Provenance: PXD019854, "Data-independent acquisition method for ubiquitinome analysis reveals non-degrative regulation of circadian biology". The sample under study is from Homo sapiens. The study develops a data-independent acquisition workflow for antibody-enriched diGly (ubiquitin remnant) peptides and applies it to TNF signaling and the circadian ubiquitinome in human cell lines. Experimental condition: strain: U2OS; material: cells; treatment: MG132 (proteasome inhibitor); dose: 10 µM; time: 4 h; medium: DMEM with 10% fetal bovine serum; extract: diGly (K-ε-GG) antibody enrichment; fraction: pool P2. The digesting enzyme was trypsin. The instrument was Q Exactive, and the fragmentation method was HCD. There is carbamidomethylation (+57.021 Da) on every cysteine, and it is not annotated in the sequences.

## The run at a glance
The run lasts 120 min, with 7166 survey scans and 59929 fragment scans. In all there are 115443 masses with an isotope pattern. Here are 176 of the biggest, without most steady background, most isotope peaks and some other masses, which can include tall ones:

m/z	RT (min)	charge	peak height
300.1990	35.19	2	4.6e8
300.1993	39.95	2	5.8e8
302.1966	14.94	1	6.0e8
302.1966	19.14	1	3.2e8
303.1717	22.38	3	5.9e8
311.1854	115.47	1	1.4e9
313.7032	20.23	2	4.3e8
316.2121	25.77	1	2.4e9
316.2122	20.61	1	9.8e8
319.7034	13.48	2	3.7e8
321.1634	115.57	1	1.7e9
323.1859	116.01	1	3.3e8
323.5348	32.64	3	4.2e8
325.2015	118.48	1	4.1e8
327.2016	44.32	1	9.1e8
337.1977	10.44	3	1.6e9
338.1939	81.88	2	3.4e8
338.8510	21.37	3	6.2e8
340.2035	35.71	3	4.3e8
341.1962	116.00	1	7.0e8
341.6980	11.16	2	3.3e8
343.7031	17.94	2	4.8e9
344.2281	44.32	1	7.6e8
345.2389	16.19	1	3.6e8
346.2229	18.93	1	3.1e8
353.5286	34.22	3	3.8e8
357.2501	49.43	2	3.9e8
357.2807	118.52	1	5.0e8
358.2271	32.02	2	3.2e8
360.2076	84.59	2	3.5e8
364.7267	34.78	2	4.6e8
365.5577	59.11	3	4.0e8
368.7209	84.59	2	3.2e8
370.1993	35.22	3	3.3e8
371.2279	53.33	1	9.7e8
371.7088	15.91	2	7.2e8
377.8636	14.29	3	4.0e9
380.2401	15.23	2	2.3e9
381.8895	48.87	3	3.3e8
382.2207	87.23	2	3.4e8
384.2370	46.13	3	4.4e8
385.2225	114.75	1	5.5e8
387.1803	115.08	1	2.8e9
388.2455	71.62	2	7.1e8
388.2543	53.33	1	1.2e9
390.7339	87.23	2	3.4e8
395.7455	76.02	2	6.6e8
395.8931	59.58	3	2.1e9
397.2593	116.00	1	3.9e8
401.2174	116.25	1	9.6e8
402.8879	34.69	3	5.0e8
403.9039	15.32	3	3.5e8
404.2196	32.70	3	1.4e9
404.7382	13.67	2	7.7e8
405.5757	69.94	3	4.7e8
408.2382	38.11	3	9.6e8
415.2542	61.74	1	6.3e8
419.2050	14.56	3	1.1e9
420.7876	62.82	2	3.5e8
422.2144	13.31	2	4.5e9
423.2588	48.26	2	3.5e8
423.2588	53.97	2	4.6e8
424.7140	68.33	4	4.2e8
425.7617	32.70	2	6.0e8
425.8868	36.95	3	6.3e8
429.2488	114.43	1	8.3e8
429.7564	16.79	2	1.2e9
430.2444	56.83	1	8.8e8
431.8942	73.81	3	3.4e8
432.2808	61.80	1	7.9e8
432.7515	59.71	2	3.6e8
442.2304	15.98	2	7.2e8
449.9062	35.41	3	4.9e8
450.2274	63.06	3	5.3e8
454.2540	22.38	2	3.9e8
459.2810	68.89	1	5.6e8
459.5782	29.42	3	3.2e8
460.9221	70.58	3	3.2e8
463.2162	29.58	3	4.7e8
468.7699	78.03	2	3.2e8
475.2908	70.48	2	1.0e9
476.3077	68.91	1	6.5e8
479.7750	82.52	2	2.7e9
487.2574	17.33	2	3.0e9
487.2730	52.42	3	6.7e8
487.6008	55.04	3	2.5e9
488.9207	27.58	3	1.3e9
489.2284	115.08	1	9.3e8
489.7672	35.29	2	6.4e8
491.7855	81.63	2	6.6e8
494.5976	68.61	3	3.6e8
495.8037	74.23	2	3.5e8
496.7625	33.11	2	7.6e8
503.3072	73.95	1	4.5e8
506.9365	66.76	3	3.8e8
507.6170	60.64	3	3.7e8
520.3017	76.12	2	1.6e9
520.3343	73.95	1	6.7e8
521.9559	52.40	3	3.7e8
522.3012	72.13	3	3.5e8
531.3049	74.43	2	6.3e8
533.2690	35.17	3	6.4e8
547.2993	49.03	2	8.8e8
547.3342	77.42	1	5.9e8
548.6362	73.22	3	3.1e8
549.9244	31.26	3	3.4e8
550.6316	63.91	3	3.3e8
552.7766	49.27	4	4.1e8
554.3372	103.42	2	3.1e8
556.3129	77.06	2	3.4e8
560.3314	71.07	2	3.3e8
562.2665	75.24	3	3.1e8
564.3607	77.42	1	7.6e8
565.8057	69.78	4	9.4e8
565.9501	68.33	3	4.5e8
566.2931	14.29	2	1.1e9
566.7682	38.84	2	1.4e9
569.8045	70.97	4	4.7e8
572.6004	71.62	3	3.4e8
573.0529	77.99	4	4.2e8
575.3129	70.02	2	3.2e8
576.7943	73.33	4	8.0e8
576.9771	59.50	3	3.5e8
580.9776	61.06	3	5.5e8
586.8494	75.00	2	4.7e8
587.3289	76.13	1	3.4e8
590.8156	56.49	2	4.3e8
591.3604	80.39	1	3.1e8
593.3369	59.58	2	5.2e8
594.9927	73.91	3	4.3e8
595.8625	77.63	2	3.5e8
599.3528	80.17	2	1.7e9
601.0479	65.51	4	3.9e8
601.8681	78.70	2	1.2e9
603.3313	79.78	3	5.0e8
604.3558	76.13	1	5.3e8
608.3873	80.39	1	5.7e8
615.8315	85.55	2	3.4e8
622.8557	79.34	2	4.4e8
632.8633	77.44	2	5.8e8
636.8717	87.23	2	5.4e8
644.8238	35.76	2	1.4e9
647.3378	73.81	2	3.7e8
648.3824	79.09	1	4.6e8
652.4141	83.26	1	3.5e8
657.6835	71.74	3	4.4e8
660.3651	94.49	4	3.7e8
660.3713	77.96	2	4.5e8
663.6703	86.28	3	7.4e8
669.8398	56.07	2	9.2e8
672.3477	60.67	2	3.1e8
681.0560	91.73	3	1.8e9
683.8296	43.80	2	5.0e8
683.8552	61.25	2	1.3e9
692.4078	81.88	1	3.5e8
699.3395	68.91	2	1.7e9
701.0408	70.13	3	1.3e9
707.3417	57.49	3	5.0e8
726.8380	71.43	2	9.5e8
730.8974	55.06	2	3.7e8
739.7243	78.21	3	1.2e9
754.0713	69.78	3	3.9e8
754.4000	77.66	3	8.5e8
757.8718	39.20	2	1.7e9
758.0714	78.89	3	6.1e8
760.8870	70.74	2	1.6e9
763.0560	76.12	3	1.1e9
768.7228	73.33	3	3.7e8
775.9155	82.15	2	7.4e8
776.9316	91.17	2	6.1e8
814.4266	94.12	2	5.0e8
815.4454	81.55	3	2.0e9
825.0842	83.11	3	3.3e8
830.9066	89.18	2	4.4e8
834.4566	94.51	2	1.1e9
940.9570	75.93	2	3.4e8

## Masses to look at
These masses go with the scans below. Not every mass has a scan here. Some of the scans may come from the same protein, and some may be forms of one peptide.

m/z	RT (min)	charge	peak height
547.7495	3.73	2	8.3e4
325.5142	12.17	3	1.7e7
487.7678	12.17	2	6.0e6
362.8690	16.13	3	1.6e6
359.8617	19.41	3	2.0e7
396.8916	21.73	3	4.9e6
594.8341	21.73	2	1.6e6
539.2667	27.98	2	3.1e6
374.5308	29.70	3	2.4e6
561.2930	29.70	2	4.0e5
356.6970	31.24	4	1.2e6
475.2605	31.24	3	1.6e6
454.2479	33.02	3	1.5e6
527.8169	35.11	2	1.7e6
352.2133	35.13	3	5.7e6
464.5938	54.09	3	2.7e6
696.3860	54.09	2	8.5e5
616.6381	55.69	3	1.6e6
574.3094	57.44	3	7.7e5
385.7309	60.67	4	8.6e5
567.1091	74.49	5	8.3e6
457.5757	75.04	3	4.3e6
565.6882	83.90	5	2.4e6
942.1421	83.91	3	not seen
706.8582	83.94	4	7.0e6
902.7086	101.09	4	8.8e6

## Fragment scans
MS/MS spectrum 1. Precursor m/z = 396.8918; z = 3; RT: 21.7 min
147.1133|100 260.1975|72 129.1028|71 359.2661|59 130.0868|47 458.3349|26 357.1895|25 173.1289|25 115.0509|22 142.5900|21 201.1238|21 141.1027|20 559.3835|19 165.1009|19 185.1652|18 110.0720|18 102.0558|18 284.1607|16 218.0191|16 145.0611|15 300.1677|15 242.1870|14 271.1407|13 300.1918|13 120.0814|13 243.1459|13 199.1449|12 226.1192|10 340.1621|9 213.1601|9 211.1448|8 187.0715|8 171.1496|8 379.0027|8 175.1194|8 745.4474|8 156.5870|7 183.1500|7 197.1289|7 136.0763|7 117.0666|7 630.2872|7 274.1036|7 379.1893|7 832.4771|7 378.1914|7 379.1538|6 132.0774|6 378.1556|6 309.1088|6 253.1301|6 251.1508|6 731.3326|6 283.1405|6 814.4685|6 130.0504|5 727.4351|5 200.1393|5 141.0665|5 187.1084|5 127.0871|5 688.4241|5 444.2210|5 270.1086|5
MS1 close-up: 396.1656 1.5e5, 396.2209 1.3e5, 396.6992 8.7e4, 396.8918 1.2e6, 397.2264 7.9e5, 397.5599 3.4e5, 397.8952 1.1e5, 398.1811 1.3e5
Interpreted peaks:
147.11	y1
260.20	y2
129.10	y1-H2O
359.27	y3
130.09	y1-NH3
458.33	y4
357.19	b2
173.13	internal TV-CO
201.12	internal TV
559.38	y5
185.17	internal VL-CO
102.06	imm E
145.06	internal SG
242.19	y2-H2O
300.19	internal TVV
199.14	internal VV
340.16	b2-NH3
213.16	internal VL
187.07	internal GE
171.15	internal VV-CO
745.45	y7
117.07	internal SG-CO
630.29	b5
274.10	internal SGE
832.48	y8
731.33	b6
814.47	y8-H2O
727.44	y7-H2O
688.42	y6
444.22	b3
Sequence: NK(+114.04)SGETVVLK - 99%

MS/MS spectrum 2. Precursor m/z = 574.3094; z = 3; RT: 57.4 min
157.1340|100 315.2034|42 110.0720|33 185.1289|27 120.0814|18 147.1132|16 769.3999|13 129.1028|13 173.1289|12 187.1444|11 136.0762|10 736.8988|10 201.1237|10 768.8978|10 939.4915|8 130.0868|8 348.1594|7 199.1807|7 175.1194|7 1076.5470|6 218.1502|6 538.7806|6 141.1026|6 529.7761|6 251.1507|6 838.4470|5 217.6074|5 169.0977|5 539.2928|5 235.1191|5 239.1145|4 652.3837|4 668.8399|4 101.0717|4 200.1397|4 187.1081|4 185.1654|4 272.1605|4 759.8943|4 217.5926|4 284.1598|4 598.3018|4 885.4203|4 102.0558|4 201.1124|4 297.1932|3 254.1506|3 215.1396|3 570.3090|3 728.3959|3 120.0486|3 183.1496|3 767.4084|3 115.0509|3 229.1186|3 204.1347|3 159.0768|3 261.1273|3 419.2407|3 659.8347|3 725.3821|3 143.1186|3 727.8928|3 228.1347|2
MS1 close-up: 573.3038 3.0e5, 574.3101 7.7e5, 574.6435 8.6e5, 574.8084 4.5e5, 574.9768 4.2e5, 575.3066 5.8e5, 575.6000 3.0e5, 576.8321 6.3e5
Interpreted peaks:
157.13	a2
315.20	y3
110.07	imm H
185.13	b2
147.11	y1
769.40	y14(2+) M+1
129.10	y1-H2O
736.90	y14-CH4SO(2+)
201.12	y2-NH3
768.90	y14(2+)
939.49	y9
130.09	y1-NH3
348.16	internal SLM(+15.99)
1076.55	y10
218.15	y2
538.78	y10(2+)
141.10	internal PA-CO
529.78	y10-H2O(2+)
251.15	internal LH
838.45	y8
169.10	internal PA
539.29	y5
235.12	internal HP
239.11	internal HT
652.38	y6
668.84	y12(2+)
200.14	y2-H2O
272.16	b3
759.89	y14-H2O(2+)
297.19	y3-H2O
254.15	b3-H2O
767.41	y7
229.12	internal DI
261.13	internal LM(+15.99)
659.83	y12-H2O(2+)
725.38	y13(2+)
Sequence: ALSLM(+15.99)LHTADISHPAK - 99%

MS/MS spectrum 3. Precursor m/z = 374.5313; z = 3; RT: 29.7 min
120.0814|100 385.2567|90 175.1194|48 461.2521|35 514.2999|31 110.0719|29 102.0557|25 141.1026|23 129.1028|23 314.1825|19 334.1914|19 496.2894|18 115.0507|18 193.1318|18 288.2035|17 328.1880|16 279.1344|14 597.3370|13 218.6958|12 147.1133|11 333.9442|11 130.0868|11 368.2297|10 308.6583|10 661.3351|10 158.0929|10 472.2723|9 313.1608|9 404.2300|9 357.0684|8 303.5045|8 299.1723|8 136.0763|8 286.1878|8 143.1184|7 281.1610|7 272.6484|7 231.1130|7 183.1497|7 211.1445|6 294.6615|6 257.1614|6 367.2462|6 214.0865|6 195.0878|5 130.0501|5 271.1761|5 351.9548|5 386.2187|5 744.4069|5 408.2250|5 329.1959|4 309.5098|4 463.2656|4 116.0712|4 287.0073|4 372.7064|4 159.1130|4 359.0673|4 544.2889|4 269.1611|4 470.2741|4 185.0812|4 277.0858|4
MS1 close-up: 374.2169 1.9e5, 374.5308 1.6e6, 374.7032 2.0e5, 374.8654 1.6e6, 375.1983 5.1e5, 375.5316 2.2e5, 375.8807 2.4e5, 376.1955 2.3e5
Interpreted peaks:
120.08	imm F
385.26	y3
175.12	y1
461.25	b3
514.30	y4
102.06	imm E
314.18	b2
496.29	y4-H2O
193.13	y3(2+)
288.20	y2
597.34	y5-CH4SO
368.23	y3-NH3
661.34	y5
158.09	y1-NH3
286.19	a2
183.15	internal PL-CO
211.14	internal PL
367.25	y3-H2O
271.18	y2-NH3
744.41	y6-CH4SO
544.29	b4-CH4SO
277.09	internal M(+15.99)E
Sequence: K(+114.04)AFM(+15.99)EPLR - 99%

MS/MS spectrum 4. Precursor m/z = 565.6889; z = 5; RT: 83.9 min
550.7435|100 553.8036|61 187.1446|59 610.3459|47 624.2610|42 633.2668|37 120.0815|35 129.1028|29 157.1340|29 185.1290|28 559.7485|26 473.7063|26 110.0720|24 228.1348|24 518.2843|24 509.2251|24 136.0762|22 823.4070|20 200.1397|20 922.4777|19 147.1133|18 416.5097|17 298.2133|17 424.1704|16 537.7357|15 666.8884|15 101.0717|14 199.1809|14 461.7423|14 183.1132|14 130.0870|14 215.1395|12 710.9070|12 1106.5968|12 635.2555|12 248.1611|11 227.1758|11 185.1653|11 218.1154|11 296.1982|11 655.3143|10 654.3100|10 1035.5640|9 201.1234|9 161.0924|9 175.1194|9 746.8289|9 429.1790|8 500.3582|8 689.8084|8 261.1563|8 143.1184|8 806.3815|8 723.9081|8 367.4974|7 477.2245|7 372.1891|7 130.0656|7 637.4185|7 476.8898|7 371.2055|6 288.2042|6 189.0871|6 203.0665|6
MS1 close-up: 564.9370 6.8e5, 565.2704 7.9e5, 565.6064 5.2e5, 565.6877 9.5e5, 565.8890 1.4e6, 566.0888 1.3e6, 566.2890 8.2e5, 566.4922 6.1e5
Interpreted peaks:
550.74	b11-H2O(2+)
553.80	y9(2+)
610.35	y10(2+)
624.26	b12-H2O(2+)
633.27	b12(2+)
129.10	y1-H2O
157.13	internal LA-CO
185.13	internal LA
559.75	b11(2+)
473.71	b9(2+)
110.07	imm H
228.13	internal LN
518.28	y8(2+)
509.23	b10(2+)
136.08	imm Y
823.41	y6
200.14	internal LN-CO
922.48	y7
147.11	y1
298.21	internal ILA
424.17	b8(2+)
666.89	y11(2+)
101.07	imm Q
199.18	internal IL-CO
461.74	y7(2+)
130.09	y1-NH3
1106.60	y9
635.26	b6
227.18	internal IL
218.12	a3
1035.56	y8
161.09	a2
746.83	b14(2+)
689.81	b13(2+)
261.16	y2
806.38	y6-NH3
723.91	y12(2+)
372.19	y3-NH3
371.21	y3-H2O
189.09	b2
Sequence: TSGHDHPDVATM(+15.99)LNILALVYRDQNK - 99%

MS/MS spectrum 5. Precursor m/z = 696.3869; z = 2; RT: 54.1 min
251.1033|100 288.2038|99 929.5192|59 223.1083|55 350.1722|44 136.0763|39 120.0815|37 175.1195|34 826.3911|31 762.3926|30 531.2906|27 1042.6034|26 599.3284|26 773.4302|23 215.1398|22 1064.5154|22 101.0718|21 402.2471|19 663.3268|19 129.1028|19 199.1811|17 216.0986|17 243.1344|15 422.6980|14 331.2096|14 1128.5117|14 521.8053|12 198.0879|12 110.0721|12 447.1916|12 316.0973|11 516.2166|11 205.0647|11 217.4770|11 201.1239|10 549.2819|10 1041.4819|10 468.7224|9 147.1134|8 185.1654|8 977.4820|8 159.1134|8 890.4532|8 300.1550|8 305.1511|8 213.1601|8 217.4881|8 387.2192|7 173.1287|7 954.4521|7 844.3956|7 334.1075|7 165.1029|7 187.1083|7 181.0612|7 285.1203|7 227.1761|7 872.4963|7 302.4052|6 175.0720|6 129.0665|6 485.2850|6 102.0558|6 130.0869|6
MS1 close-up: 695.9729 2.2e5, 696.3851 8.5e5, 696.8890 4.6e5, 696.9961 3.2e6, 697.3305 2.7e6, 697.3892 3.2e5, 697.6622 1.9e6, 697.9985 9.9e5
Interpreted peaks:
251.10	b2
288.20	y2
929.52	y8
223.11	a2
350.17	b3
136.08	imm Y
175.12	y1
531.29	y5
1042.60	y9
773.43	y6
101.07	internal GA-CO
521.81	y9(2+)
185.17	internal VL-CO
213.16	internal VL
387.22	y6(2+)
872.50	y7
129.07	internal GA
Sequence: SYVLGVK(+114.04)GADIR - 99%
Probably mixed in: LEGM(+15.99)LSQSVSSQYNM(+15.99)AGVR [z=3] - b2 243.13, b3 300.16, y3 331.21, y4 402.25, b4 447.19, y5 549.28, y6 663.33, y7 826.39, y8 954.45, y9 1041.48, y10 1128.51

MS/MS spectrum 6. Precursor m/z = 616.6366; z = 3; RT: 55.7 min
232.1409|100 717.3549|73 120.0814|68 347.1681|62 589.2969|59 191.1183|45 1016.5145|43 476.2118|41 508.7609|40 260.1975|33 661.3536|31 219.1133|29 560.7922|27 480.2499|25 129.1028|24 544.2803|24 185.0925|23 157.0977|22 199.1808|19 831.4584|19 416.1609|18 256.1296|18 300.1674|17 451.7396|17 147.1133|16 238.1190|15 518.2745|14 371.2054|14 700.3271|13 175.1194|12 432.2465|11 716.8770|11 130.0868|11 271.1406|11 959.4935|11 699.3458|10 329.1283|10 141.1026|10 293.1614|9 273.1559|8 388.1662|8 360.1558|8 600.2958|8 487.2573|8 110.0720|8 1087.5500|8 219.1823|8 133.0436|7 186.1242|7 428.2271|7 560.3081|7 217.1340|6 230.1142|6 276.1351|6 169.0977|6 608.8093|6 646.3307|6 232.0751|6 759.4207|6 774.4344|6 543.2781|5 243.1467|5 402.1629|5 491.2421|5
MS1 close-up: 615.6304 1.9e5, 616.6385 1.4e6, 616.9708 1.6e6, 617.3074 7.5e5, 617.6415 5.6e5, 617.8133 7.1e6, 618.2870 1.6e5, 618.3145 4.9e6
Interpreted peaks:
120.08	imm F
260.20	y2
661.35	y6
129.10	y1-H2O
185.09	b2
157.10	a2
831.46	y8
416.16	b4
256.13	b3
147.11	y1
238.12	b3-H2O
700.33	b12-NH3(2+)
432.25	y4
716.88	y12(2+)
130.09	y1-NH3
329.13	internal PAC
388.17	a4
360.16	internal PFD
133.04	imm C(cam)
560.31	y5
774.43	y7
543.28	y5-NH3
402.16	internal TQGD
Sequence: SPACPFDK(+114.04)GITQGDLK - 99%

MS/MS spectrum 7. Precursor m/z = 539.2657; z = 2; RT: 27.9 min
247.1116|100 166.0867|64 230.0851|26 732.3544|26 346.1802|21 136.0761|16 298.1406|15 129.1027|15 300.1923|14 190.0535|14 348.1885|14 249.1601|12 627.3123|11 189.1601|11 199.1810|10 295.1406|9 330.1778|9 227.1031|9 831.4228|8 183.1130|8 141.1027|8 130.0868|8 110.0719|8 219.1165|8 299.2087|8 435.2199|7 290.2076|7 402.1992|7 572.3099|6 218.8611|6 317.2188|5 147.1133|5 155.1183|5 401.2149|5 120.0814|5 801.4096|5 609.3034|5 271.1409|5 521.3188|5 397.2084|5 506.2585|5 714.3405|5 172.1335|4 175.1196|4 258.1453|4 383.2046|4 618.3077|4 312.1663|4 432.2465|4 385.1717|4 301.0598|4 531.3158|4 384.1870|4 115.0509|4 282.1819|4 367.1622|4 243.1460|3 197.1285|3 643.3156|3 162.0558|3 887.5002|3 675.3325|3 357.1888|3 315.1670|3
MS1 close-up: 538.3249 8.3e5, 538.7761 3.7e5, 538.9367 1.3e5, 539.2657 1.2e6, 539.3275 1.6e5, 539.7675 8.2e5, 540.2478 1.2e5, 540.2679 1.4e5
Interpreted peaks:
247.11	b2
732.35	y6
346.18	b3
298.14	internal PEA
348.19	y2
627.31	internal PEASK(+114.04)
330.18	y2-H2O
831.42	y7
183.11	b2-CH4SO
219.12	a2
435.22	y3
401.21	internal ASK(+114.04)
397.21	internal VPEA
506.26	y4
714.34	y6-H2O
383.20	internal ASK(+114.04)-H2O
385.17	internal PEAS
282.18	b3-CH4SO
643.32	b6
Sequence: VM(+15.99)VPEASK(+114.04)S - 99%

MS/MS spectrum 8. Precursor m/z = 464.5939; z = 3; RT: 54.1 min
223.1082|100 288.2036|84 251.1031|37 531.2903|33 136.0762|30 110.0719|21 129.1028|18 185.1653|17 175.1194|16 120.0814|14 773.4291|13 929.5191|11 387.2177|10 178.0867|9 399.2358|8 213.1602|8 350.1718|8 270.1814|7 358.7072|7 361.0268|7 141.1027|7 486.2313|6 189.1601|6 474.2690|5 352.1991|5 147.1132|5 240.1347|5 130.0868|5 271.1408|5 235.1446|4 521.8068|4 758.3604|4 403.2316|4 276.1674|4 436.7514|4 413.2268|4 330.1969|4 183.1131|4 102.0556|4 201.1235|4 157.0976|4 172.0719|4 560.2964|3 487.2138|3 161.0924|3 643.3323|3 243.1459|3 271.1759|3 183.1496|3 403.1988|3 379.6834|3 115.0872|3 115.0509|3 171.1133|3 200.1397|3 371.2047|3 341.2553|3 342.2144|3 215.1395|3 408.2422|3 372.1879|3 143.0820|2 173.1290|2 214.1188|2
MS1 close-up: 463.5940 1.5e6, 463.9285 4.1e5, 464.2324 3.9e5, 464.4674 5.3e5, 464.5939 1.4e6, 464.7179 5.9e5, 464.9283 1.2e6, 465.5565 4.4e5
The same neutral mass as scan 5, at another charge and at about the same time. Shared peaks include scan 5's b3, y1, y2, y5, y6, y6(2+), y8 and y9(2+).
Interpreted peaks:
223.11	a2
288.20	y2
251.10	b2
531.29	y5
136.08	imm Y
129.10	internal GV-CO
185.17	internal VL-CO
175.12	y1
773.43	y6
929.52	y8
387.22	y6(2+)
399.24	internal GVK(+114.04)
213.16	internal VL
350.17	b3
270.18	internal VLG
486.23	internal K(+114.04)GAD
474.27	y4
521.81	y9(2+)
403.23	y3
436.75	y7(2+)
157.10	internal GV
271.18	y2-NH3
171.11	internal LG
371.20	internal K(+114.04)GA
342.21	internal VK(+114.04)
Sequence: SYVLGVK(+114.04)GADIR - 99%

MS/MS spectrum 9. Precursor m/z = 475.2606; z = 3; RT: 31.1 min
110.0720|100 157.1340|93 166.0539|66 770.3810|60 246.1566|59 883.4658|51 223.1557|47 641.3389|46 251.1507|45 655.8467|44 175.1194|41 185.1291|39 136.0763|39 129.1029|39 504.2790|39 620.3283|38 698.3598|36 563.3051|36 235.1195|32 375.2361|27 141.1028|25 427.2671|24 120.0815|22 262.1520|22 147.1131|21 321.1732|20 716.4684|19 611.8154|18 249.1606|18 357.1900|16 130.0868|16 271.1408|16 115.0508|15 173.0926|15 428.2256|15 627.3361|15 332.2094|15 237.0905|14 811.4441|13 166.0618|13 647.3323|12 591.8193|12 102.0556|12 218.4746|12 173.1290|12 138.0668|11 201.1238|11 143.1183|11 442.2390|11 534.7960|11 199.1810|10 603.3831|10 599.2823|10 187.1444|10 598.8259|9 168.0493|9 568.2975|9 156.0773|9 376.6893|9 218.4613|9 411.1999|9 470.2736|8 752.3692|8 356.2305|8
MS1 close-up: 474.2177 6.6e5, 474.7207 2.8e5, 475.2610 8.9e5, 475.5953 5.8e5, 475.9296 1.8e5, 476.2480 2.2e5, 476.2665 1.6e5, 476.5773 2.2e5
Interpreted peaks:
110.07	imm H
157.13	a2
770.38	y6
883.47	y7
641.34	y5
655.85	y10(2+)
175.12	y1
185.13	b2
504.28	y4
620.33	y9(2+)
563.31	y8(2+)
375.24	y3
262.15	y2
321.17	y5(2+)
611.82	y9-NH3(2+)
357.19	internal NK(+114.04)
428.23	internal ANK(+114.04)
647.33	y10-NH3(2+)
102.06	imm E
173.13	internal LS-CO
201.12	internal LS
442.24	y7(2+)
376.69	y6-H2O(2+)
470.27	internal NK(+114.04)I
752.37	y6-H2O
356.23	internal K(+114.04)I
Sequence: LANK(+114.04)IEHELSR - 99%

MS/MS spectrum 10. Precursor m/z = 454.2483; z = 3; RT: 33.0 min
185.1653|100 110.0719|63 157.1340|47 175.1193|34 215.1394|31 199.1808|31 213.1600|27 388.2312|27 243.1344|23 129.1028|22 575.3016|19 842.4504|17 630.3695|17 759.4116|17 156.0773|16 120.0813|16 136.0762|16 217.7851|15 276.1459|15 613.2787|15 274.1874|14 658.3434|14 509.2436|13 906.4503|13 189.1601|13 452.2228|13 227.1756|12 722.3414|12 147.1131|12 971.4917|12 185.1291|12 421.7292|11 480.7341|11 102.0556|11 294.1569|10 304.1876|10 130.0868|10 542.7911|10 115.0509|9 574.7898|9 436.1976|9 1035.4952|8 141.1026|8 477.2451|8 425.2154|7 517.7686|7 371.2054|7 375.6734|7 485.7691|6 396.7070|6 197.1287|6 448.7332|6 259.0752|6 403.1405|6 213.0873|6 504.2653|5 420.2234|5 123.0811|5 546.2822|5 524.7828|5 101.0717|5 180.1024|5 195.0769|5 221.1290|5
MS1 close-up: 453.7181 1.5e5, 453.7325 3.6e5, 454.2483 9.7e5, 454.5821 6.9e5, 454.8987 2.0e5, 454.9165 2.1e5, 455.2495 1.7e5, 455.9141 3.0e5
Interpreted peaks:
185.17	a2
175.12	y1
213.16	b2
388.23	y3
842.45	y6-CH4SO
630.37	y4
759.41	y5
274.19	y2
509.24	y7-H2O(2+)
906.45	y6
971.49	y7-CH4SO
102.06	imm E
542.79	y8-CH4SO(2+)
574.79	y8(2+)
1035.50	y7
371.21	y3-NH3
Sequence: VLLEM(+15.99)EK(+114.04)NVR - 99%

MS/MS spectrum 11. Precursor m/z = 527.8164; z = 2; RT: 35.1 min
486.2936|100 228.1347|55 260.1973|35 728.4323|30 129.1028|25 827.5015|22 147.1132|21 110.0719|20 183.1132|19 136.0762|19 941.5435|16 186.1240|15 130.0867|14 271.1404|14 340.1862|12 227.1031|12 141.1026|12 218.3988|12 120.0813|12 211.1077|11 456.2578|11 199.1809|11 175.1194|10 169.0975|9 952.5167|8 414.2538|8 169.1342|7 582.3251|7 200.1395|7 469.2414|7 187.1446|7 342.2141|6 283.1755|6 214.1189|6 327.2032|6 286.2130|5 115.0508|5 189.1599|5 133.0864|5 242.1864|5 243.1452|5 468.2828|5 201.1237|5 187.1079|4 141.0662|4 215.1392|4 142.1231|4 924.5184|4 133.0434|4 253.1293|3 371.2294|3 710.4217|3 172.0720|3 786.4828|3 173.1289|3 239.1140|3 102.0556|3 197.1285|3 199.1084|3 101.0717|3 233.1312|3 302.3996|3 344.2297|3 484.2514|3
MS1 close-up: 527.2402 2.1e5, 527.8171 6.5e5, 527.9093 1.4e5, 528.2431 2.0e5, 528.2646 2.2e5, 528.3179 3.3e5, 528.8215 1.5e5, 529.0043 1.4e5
Interpreted peaks:
486.29	y4
228.13	b2
260.20	y2
728.43	y5
129.10	y1-H2O
827.50	y6
147.11	y1
941.54	y7
186.12	internal NV-CO
130.09	y1-NH3
340.19	internal PEL
227.10	internal PE
211.11	b2-NH3
456.26	internal NVK(+114.04)
414.25	y6(2+)
582.33	internal K(+114.04)PEL
200.14	a2
469.24	internal K(+114.04)PE
342.21	internal VK(+114.04)
214.12	internal NV
327.20	b3
242.19	y2-H2O
468.28	y4-H2O
924.52	y7-NH3
371.23	y3-H2O
710.42	y5-H2O
102.06	imm E
199.11	internal PE-CO
Sequence: INVK(+114.04)PELK - 99%

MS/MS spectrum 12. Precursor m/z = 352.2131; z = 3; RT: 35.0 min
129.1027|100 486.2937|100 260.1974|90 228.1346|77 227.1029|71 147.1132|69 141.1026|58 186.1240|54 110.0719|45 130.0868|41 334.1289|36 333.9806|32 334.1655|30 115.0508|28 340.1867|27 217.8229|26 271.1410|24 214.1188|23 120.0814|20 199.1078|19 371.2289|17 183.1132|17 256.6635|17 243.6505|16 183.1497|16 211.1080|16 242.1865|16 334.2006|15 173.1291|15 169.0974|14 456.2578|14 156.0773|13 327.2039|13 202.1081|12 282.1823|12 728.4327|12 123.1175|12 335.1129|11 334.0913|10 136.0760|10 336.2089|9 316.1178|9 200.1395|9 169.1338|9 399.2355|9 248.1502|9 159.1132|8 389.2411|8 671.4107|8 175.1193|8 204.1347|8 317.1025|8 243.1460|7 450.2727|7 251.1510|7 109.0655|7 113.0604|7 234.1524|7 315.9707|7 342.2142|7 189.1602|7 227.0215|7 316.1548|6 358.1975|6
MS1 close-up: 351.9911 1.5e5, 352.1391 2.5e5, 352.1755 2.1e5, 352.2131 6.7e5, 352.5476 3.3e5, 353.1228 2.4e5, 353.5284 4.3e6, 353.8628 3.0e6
Same neutral mass as scan 11, in a different charge state and at about the same time. The peaks in common include that scan's b2, b3, y1, y2, y4 and y5.
Interpreted peaks:
129.10	y1-H2O
486.29	y4
260.20	y2
228.13	b2
147.11	y1
130.09	y1-NH3
340.19	internal PEL
371.23	y3-H2O
243.65	y4(2+)
211.11	b2-NH3
242.19	y2-H2O
456.26	internal NVK(+114.04)
327.20	b3
728.43	y5
200.14	a2
389.24	y3
Sequence: INVK(+114.04)PELK - 99%

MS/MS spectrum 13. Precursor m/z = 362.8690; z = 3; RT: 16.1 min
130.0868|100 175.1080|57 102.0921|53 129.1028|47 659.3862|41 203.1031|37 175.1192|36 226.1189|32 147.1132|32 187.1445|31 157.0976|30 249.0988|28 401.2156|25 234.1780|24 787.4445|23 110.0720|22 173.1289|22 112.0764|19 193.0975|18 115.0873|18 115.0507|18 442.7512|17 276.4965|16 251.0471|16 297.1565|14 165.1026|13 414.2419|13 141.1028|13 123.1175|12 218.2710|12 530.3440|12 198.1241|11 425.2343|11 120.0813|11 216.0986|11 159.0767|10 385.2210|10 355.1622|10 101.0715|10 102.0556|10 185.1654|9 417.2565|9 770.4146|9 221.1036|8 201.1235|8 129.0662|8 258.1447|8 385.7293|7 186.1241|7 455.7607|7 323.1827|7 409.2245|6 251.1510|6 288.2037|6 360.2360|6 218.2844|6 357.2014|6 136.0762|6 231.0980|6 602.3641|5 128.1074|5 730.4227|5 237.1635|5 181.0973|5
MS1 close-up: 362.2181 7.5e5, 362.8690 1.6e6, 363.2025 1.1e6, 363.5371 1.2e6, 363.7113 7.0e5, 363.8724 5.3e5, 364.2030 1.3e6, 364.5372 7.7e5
Interpreted peaks:
175.11	a2
659.39	y4
203.10	b2
175.12	y1
787.44	y5
442.75	y6(2+)
530.34	y3
385.22	y5-H2O(2+)
355.16	internal PQE
101.07	imm Q
102.06	imm E
417.26	y2
770.41	y5-NH3
Sequence: TTPQELK(+114.04)R - 99%

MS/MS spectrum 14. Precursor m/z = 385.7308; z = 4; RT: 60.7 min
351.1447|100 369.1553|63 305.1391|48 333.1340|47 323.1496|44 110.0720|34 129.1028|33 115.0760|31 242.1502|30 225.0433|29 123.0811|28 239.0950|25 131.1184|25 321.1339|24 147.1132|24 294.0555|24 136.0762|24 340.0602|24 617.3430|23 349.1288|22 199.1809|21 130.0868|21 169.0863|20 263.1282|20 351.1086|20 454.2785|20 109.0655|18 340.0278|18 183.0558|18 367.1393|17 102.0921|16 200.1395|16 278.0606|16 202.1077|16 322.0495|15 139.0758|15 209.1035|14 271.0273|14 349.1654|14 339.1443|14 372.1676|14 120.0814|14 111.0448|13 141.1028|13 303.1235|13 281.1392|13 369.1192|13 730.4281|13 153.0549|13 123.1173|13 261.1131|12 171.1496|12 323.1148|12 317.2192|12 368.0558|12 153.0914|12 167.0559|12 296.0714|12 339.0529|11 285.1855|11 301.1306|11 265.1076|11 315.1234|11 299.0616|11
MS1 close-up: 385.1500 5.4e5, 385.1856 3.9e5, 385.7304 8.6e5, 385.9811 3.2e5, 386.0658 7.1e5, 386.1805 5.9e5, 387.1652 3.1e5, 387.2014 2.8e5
Interpreted peaks:
110.07	imm H
129.10	y1-H2O
242.15	b2
147.11	y1
136.08	imm Y
617.34	y5
130.09	y1-NH3
454.28	y4
730.43	y6
317.22	y3
Sequence: LQVK(+114.04)NILYHAVK - 45% or LQVK(+114.04)NIIYHAVK - 45%
The sequence fits with Ile and with Leu.

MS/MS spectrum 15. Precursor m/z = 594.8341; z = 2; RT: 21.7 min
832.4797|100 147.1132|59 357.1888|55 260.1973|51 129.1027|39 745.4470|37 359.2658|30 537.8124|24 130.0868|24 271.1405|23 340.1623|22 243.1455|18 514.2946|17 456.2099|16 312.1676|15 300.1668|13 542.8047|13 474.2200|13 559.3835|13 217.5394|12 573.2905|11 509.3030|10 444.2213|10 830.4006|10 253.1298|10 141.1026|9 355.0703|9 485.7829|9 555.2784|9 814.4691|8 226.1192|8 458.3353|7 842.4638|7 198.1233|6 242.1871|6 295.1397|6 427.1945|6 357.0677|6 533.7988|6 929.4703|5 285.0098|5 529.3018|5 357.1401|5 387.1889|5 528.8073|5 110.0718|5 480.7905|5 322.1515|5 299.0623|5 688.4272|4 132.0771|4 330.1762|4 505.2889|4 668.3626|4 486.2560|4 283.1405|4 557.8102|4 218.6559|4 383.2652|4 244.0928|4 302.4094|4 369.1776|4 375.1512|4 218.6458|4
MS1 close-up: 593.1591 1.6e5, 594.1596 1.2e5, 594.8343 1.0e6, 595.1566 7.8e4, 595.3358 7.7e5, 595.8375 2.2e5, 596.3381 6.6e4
Same neutral mass as scan 1, in a different charge state and at about the same time. Recurring here: scan 1's y1, y2, y3, y4, y5, y6, y7 and y8.
Interpreted peaks:
832.48	y8
147.11	y1
357.19	b2
260.20	y2
129.10	y1-H2O
745.45	y7
359.27	y3
537.81	y9(2+)
130.09	y1-NH3
340.16	b2-NH3
312.17	internal K(+114.04)S-H2O
559.38	y5
444.22	b3
830.40	b7
814.47	y8-H2O
458.34	y4
242.19	y2-H2O
427.19	b3-NH3
929.47	b8
529.30	y9-NH3(2+)
387.19	internal GETV
528.81	y9-H2O(2+)
688.43	y6
330.18	internal K(+114.04)S
375.15	internal SGET
Sequence: NK(+114.04)SGETVVLK - 99%

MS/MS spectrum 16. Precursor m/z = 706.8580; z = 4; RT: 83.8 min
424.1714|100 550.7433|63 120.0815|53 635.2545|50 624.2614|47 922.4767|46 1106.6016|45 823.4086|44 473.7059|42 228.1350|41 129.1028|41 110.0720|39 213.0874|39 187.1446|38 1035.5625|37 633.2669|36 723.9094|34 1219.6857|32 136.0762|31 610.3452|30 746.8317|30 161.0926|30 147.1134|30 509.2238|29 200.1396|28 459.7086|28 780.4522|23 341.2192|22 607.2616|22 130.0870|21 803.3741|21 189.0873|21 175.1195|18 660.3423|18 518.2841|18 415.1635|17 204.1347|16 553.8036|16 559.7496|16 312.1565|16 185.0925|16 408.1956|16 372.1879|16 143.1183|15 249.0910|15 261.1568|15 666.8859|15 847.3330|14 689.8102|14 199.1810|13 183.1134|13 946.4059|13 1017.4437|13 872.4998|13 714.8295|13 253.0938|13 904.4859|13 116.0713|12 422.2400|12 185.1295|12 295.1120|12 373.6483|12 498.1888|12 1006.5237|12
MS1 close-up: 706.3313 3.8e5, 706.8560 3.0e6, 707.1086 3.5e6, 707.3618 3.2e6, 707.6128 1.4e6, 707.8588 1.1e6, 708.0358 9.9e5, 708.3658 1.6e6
Same neutral mass as scan 4, in a different charge state and at about the same time. The peaks in common include scan 4's y7, y8, y8(2+), y9, y9(2+), y10(2+), y11(2+) and y12(2+).
Interpreted peaks:
424.17	b8(2+)
550.74	b11-H2O(2+)
635.25	b6
624.26	b12-H2O(2+)
922.48	y7
1106.60	y9
823.41	y6
473.71	b9(2+)
228.14	internal LN
129.10	y1-H2O
110.07	imm H
213.09	internal PD
1035.56	y8
633.27	b12(2+)
723.91	y12(2+)
1219.69	y10
136.08	imm Y
610.35	y10(2+)
746.83	b14(2+)
161.09	a2
147.11	y1
509.22	b10(2+)
200.14	internal LN-CO
780.45	y13(2+)
341.22	internal LNI
607.26	a6
130.09	y1-NH3
803.37	b15(2+)
189.09	b2
660.34	y5
518.28	y8(2+)
415.16	b8-H2O(2+)
553.80	y9(2+)
559.75	b11(2+)
312.16	internal PDV
185.09	internal PD-CO
372.19	y3-NH3
249.09	internal TM(+15.99)
261.16	y2
666.89	y11(2+)
847.33	b8
689.81	b13(2+)
946.41	b9
1017.44	b10
872.50	y15-CH4SO(2+)
253.09	internal HD
904.49	y15(2+)
185.13	internal LA
Sequence: TSGHDHPDVATM(+15.99)LNILALVYRDQNK - 99%

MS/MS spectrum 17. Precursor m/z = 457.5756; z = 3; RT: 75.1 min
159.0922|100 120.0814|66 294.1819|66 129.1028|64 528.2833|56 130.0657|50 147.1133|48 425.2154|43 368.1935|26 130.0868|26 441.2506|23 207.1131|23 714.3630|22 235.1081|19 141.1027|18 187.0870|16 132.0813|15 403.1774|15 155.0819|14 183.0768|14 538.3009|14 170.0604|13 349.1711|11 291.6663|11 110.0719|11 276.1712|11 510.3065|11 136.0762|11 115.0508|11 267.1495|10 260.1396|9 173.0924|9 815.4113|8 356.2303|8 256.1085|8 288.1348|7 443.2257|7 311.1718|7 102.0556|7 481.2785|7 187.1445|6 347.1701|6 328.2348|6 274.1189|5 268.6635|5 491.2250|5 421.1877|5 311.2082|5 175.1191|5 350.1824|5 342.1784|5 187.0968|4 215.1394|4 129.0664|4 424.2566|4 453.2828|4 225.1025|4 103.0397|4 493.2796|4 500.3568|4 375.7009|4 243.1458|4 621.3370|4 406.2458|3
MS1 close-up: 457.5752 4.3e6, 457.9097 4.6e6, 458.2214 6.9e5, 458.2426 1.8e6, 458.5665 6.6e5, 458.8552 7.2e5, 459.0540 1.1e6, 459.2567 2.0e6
Interpreted peaks:
159.09	imm W
120.08	imm F
294.18	y2
129.10	y1-H2O
528.28	y4
147.11	y1
425.22	b3-H2O
130.09	y1-NH3
441.25	y3
207.11	internal SF-CO
714.36	y5
235.11	internal SF
403.18	internal WSF-H2O
183.08	b2-H2O
538.30	b4-H2O
349.17	y5-NH3(2+)
276.17	y2-H2O
260.14	internal TW-CO
173.09	a2
815.41	y6
356.23	internal K(+114.04)L
256.11	internal WS-H2O
288.13	internal TW
443.23	b3
102.06	a1
187.14	internal LT-CO
328.23	internal K(+114.04)L-CO
274.12	internal WS
421.19	internal WSF
215.14	internal LT
621.34	y9(2+)
Sequence: EAK(+114.04)LTWSFFK - 99%

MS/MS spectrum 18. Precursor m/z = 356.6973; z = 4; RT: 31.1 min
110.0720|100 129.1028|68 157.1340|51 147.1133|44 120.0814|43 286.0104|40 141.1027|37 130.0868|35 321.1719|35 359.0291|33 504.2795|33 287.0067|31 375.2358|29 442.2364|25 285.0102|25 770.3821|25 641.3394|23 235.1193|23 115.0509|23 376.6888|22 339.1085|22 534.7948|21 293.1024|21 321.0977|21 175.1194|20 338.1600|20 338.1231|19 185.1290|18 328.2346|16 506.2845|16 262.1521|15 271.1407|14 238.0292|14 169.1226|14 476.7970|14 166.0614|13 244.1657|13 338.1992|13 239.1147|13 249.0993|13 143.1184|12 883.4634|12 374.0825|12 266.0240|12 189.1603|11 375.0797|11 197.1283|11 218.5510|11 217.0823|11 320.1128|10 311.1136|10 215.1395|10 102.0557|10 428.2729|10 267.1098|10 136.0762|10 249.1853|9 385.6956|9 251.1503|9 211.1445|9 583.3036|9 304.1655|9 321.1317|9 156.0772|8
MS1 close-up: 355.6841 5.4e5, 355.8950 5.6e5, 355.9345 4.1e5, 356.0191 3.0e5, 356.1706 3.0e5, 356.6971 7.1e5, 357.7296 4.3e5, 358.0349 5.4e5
Same neutral mass as scan 9, at another charge and at about the same time. The peaks in common include that scan's y2, y3, y4, y5, y5(2+), y6, y7 and y7(2+).
Interpreted peaks:
110.07	imm H
157.13	a2
321.17	y5(2+)
504.28	y4
375.24	y3
442.24	y7(2+)
770.38	y6
641.34	y5
376.69	y6-H2O(2+)
175.12	y1
185.13	b2
262.15	y2
883.46	y7
102.06	imm E
385.70	y6(2+)
Sequence: LANK(+114.04)IEHELSR - 99%

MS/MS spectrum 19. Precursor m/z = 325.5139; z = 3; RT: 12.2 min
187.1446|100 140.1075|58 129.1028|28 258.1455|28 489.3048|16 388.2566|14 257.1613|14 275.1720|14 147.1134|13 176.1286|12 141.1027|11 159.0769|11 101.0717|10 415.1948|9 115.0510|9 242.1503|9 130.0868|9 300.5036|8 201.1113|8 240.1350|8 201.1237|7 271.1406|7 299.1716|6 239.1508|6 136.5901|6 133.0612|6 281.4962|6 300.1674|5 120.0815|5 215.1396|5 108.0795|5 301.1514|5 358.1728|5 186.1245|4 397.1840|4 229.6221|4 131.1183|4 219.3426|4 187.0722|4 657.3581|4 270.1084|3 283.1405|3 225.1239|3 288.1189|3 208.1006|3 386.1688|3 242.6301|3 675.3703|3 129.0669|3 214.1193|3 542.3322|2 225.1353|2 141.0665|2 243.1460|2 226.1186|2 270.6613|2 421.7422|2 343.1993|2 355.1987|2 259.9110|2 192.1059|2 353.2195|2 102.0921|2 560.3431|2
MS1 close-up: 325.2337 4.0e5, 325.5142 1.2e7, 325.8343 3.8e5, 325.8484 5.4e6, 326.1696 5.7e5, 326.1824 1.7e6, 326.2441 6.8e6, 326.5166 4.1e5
Interpreted peaks:
129.10	y1-H2O
258.15	y2-NH3
489.30	y4
388.26	y3
257.16	y2-H2O
275.17	y2
147.11	y1
101.07	imm Q
415.19	b3
130.09	y1-NH3
300.17	b2
397.18	b3-H2O
657.36	y6-H2O
270.11	internal DAT-H2O
283.14	b2-NH3
288.12	internal DAT
208.10	b3(2+)
675.37	y6
542.33	y5-H2O
343.20	internal TLQ
560.34	y5
Sequence: GK(+114.04)DATLQK - 99%

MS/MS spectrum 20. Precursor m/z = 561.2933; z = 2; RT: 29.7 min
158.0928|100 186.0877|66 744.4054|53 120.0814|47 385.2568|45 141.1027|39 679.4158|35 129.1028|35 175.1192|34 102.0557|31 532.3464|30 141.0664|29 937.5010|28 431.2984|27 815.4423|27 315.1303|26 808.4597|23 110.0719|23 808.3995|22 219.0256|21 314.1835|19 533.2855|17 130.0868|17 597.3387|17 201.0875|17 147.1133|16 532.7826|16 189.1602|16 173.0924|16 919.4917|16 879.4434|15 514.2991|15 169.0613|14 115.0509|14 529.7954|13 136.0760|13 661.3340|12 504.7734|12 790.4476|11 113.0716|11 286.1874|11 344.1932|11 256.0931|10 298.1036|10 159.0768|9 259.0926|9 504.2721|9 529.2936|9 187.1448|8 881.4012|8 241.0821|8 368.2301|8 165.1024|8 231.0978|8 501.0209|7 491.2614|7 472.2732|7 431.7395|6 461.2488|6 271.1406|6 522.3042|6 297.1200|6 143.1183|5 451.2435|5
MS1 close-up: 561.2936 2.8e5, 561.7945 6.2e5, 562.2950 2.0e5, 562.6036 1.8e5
Same neutral mass as scan 3, in a different charge state and at about the same time. Recurring here: that scan's b2, b3, y1, y3, y4 and y5.
Interpreted peaks:
158.09	y1-NH3
744.41	y6-CH4SO
120.08	imm F
385.26	y3
175.12	y1
102.06	imm E
815.44	y7-CH4SO
808.40	y6
314.18	b2
597.34	y5-CH4SO
879.44	y7
514.30	y4
661.33	y5
286.19	a2
529.29	p-CH4SO(2+)
368.23	y3-NH3
461.25	b3
Sequence: K(+114.04)AFM(+15.99)EPLR - 99%

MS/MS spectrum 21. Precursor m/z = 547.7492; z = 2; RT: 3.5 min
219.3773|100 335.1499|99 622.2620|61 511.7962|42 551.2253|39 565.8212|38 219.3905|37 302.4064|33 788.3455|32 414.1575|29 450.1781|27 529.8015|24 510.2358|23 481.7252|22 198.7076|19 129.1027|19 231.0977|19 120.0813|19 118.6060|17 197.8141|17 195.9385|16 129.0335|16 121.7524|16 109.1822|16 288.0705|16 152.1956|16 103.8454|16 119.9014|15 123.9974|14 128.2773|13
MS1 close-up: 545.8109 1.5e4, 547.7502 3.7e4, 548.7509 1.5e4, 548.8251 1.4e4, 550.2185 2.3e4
Interpreted peaks:
335.15	y2
622.26	y5
551.23	y4
450.18	y3
231.10	b2
Sequence: ETK(+114.04)ATDCR - 95%

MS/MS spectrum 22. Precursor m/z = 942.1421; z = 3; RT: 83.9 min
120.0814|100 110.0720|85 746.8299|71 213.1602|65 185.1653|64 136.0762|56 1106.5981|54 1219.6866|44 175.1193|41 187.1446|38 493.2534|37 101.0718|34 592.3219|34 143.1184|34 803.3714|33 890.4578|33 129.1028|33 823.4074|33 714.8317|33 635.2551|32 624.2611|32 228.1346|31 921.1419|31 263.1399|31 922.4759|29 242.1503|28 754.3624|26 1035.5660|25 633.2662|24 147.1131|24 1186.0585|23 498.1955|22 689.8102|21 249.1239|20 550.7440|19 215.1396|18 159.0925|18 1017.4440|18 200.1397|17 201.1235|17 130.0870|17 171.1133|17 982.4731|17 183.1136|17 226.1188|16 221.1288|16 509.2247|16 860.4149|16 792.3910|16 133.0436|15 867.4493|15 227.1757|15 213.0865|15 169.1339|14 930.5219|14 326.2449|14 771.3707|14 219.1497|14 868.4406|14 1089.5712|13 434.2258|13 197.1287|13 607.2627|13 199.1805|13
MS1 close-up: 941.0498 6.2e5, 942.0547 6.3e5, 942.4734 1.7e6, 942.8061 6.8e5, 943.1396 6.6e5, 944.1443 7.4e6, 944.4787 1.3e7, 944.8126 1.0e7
Same neutral mass as scan 16, in a different charge state and at about the same time. The peaks in common include that scan's b14(2+), b15(2+), y1, y6, y7, y8, y9 and y10.
Interpreted peaks:
110.07	imm H
746.83	b14(2+)
136.08	imm Y
1106.60	y9
1219.69	y10
101.07	imm Q
803.37	b15(2+)
129.10	y1-H2O
823.41	y6
635.26	b6
624.26	b12-H2O(2+)
922.48	y7
1035.57	y8
633.27	b12(2+)
147.11	y1
498.20	b5
689.81	b13(2+)
550.74	b11-H2O(2+)
1017.44	b10
130.09	y1-NH3
509.22	b10(2+)
1089.57	y9-NH3
607.26	a6
Sequence: TSGHDHPDVATM(+15.99)LNILALVYRDQNK - 99%

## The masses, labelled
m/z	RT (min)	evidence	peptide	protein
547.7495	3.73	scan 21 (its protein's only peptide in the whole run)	ETK(+114.04)ATDCR	WASHC2A (or a close relative) (rests on one peptide)
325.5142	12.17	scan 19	GK(+114.04)DATLQK	RFT1
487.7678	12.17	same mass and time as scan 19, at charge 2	GK(+114.04)DATLQK	RFT1
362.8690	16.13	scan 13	TTPQELK(+114.04)R	PRORP
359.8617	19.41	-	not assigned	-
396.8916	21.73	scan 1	NK(+114.04)SGETVVLK	JMJD1C
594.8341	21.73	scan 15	NK(+114.04)SGETVVLK	JMJD1C
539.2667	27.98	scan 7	VM(+15.99)VPEASK(+114.04)S	HTD2
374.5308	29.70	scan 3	K(+114.04)AFM(+15.99)EPLR	JMJD1C
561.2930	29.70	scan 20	K(+114.04)AFM(+15.99)EPLR	JMJD1C
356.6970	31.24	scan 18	LANK(+114.04)IEHELSR	JMJD1C
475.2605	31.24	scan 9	LANK(+114.04)IEHELSR	JMJD1C
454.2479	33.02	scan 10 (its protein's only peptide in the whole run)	VLLEM(+15.99)EK(+114.04)NVR	DOK4 (rests on one peptide)
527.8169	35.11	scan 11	INVK(+114.04)PELK	JMJD1C
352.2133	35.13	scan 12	INVK(+114.04)PELK	JMJD1C
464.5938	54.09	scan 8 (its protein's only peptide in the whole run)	SYVLGVK(+114.04)GADIR	ZNF618 (rests on one peptide)
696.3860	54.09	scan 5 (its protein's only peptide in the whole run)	SYVLGVK(+114.04)GADIR	ZNF618 (rests on one peptide)
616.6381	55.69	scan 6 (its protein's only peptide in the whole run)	SPACPFDK(+114.04)GITQGDLK	BACH2 (rests on one peptide)
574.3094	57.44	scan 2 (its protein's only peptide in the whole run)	ALSLM(+15.99)LHTADISHPAK	PDE1C (rests on one peptide)
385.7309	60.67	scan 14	LQVK(+114.04)NILYHAVK (I or L uncertain)	JMJD1C (or a close relative)
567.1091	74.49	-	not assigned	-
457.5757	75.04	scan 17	EAK(+114.04)LTWSFFK	RFT1
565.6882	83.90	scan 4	TSGHDHPDVATM(+15.99)LNILALVYRDQNK	KLC1 (or a close relative)
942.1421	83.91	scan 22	TSGHDHPDVATM(+15.99)LNILALVYRDQNK	KLC1 (or a close relative)
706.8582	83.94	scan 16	TSGHDHPDVATM(+15.99)LNILALVYRDQNK	KLC1 (or a close relative)
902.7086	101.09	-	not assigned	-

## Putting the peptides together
- Scans 1, 3, 9, 11, 12, 14, 15, 18 and 20: 5 peptides of Probable JmjC domain-containing histone demethylation protein 2C (JMJD1C, Q15652). These scans cover residues 673-683, 961-968, 2129-2136, 2251-2260 and 2510-2521 of its 2540 residues. 1 of the peptides could also come from a close relative.
- Scans 17 and 19: 2 peptides of Man(5)GlcNAc(2)-PP-dolichol translocation protein RFT1 (RFT1, Q96AA3). These scans cover residues 239-248 and 311-318 of its 541 residues.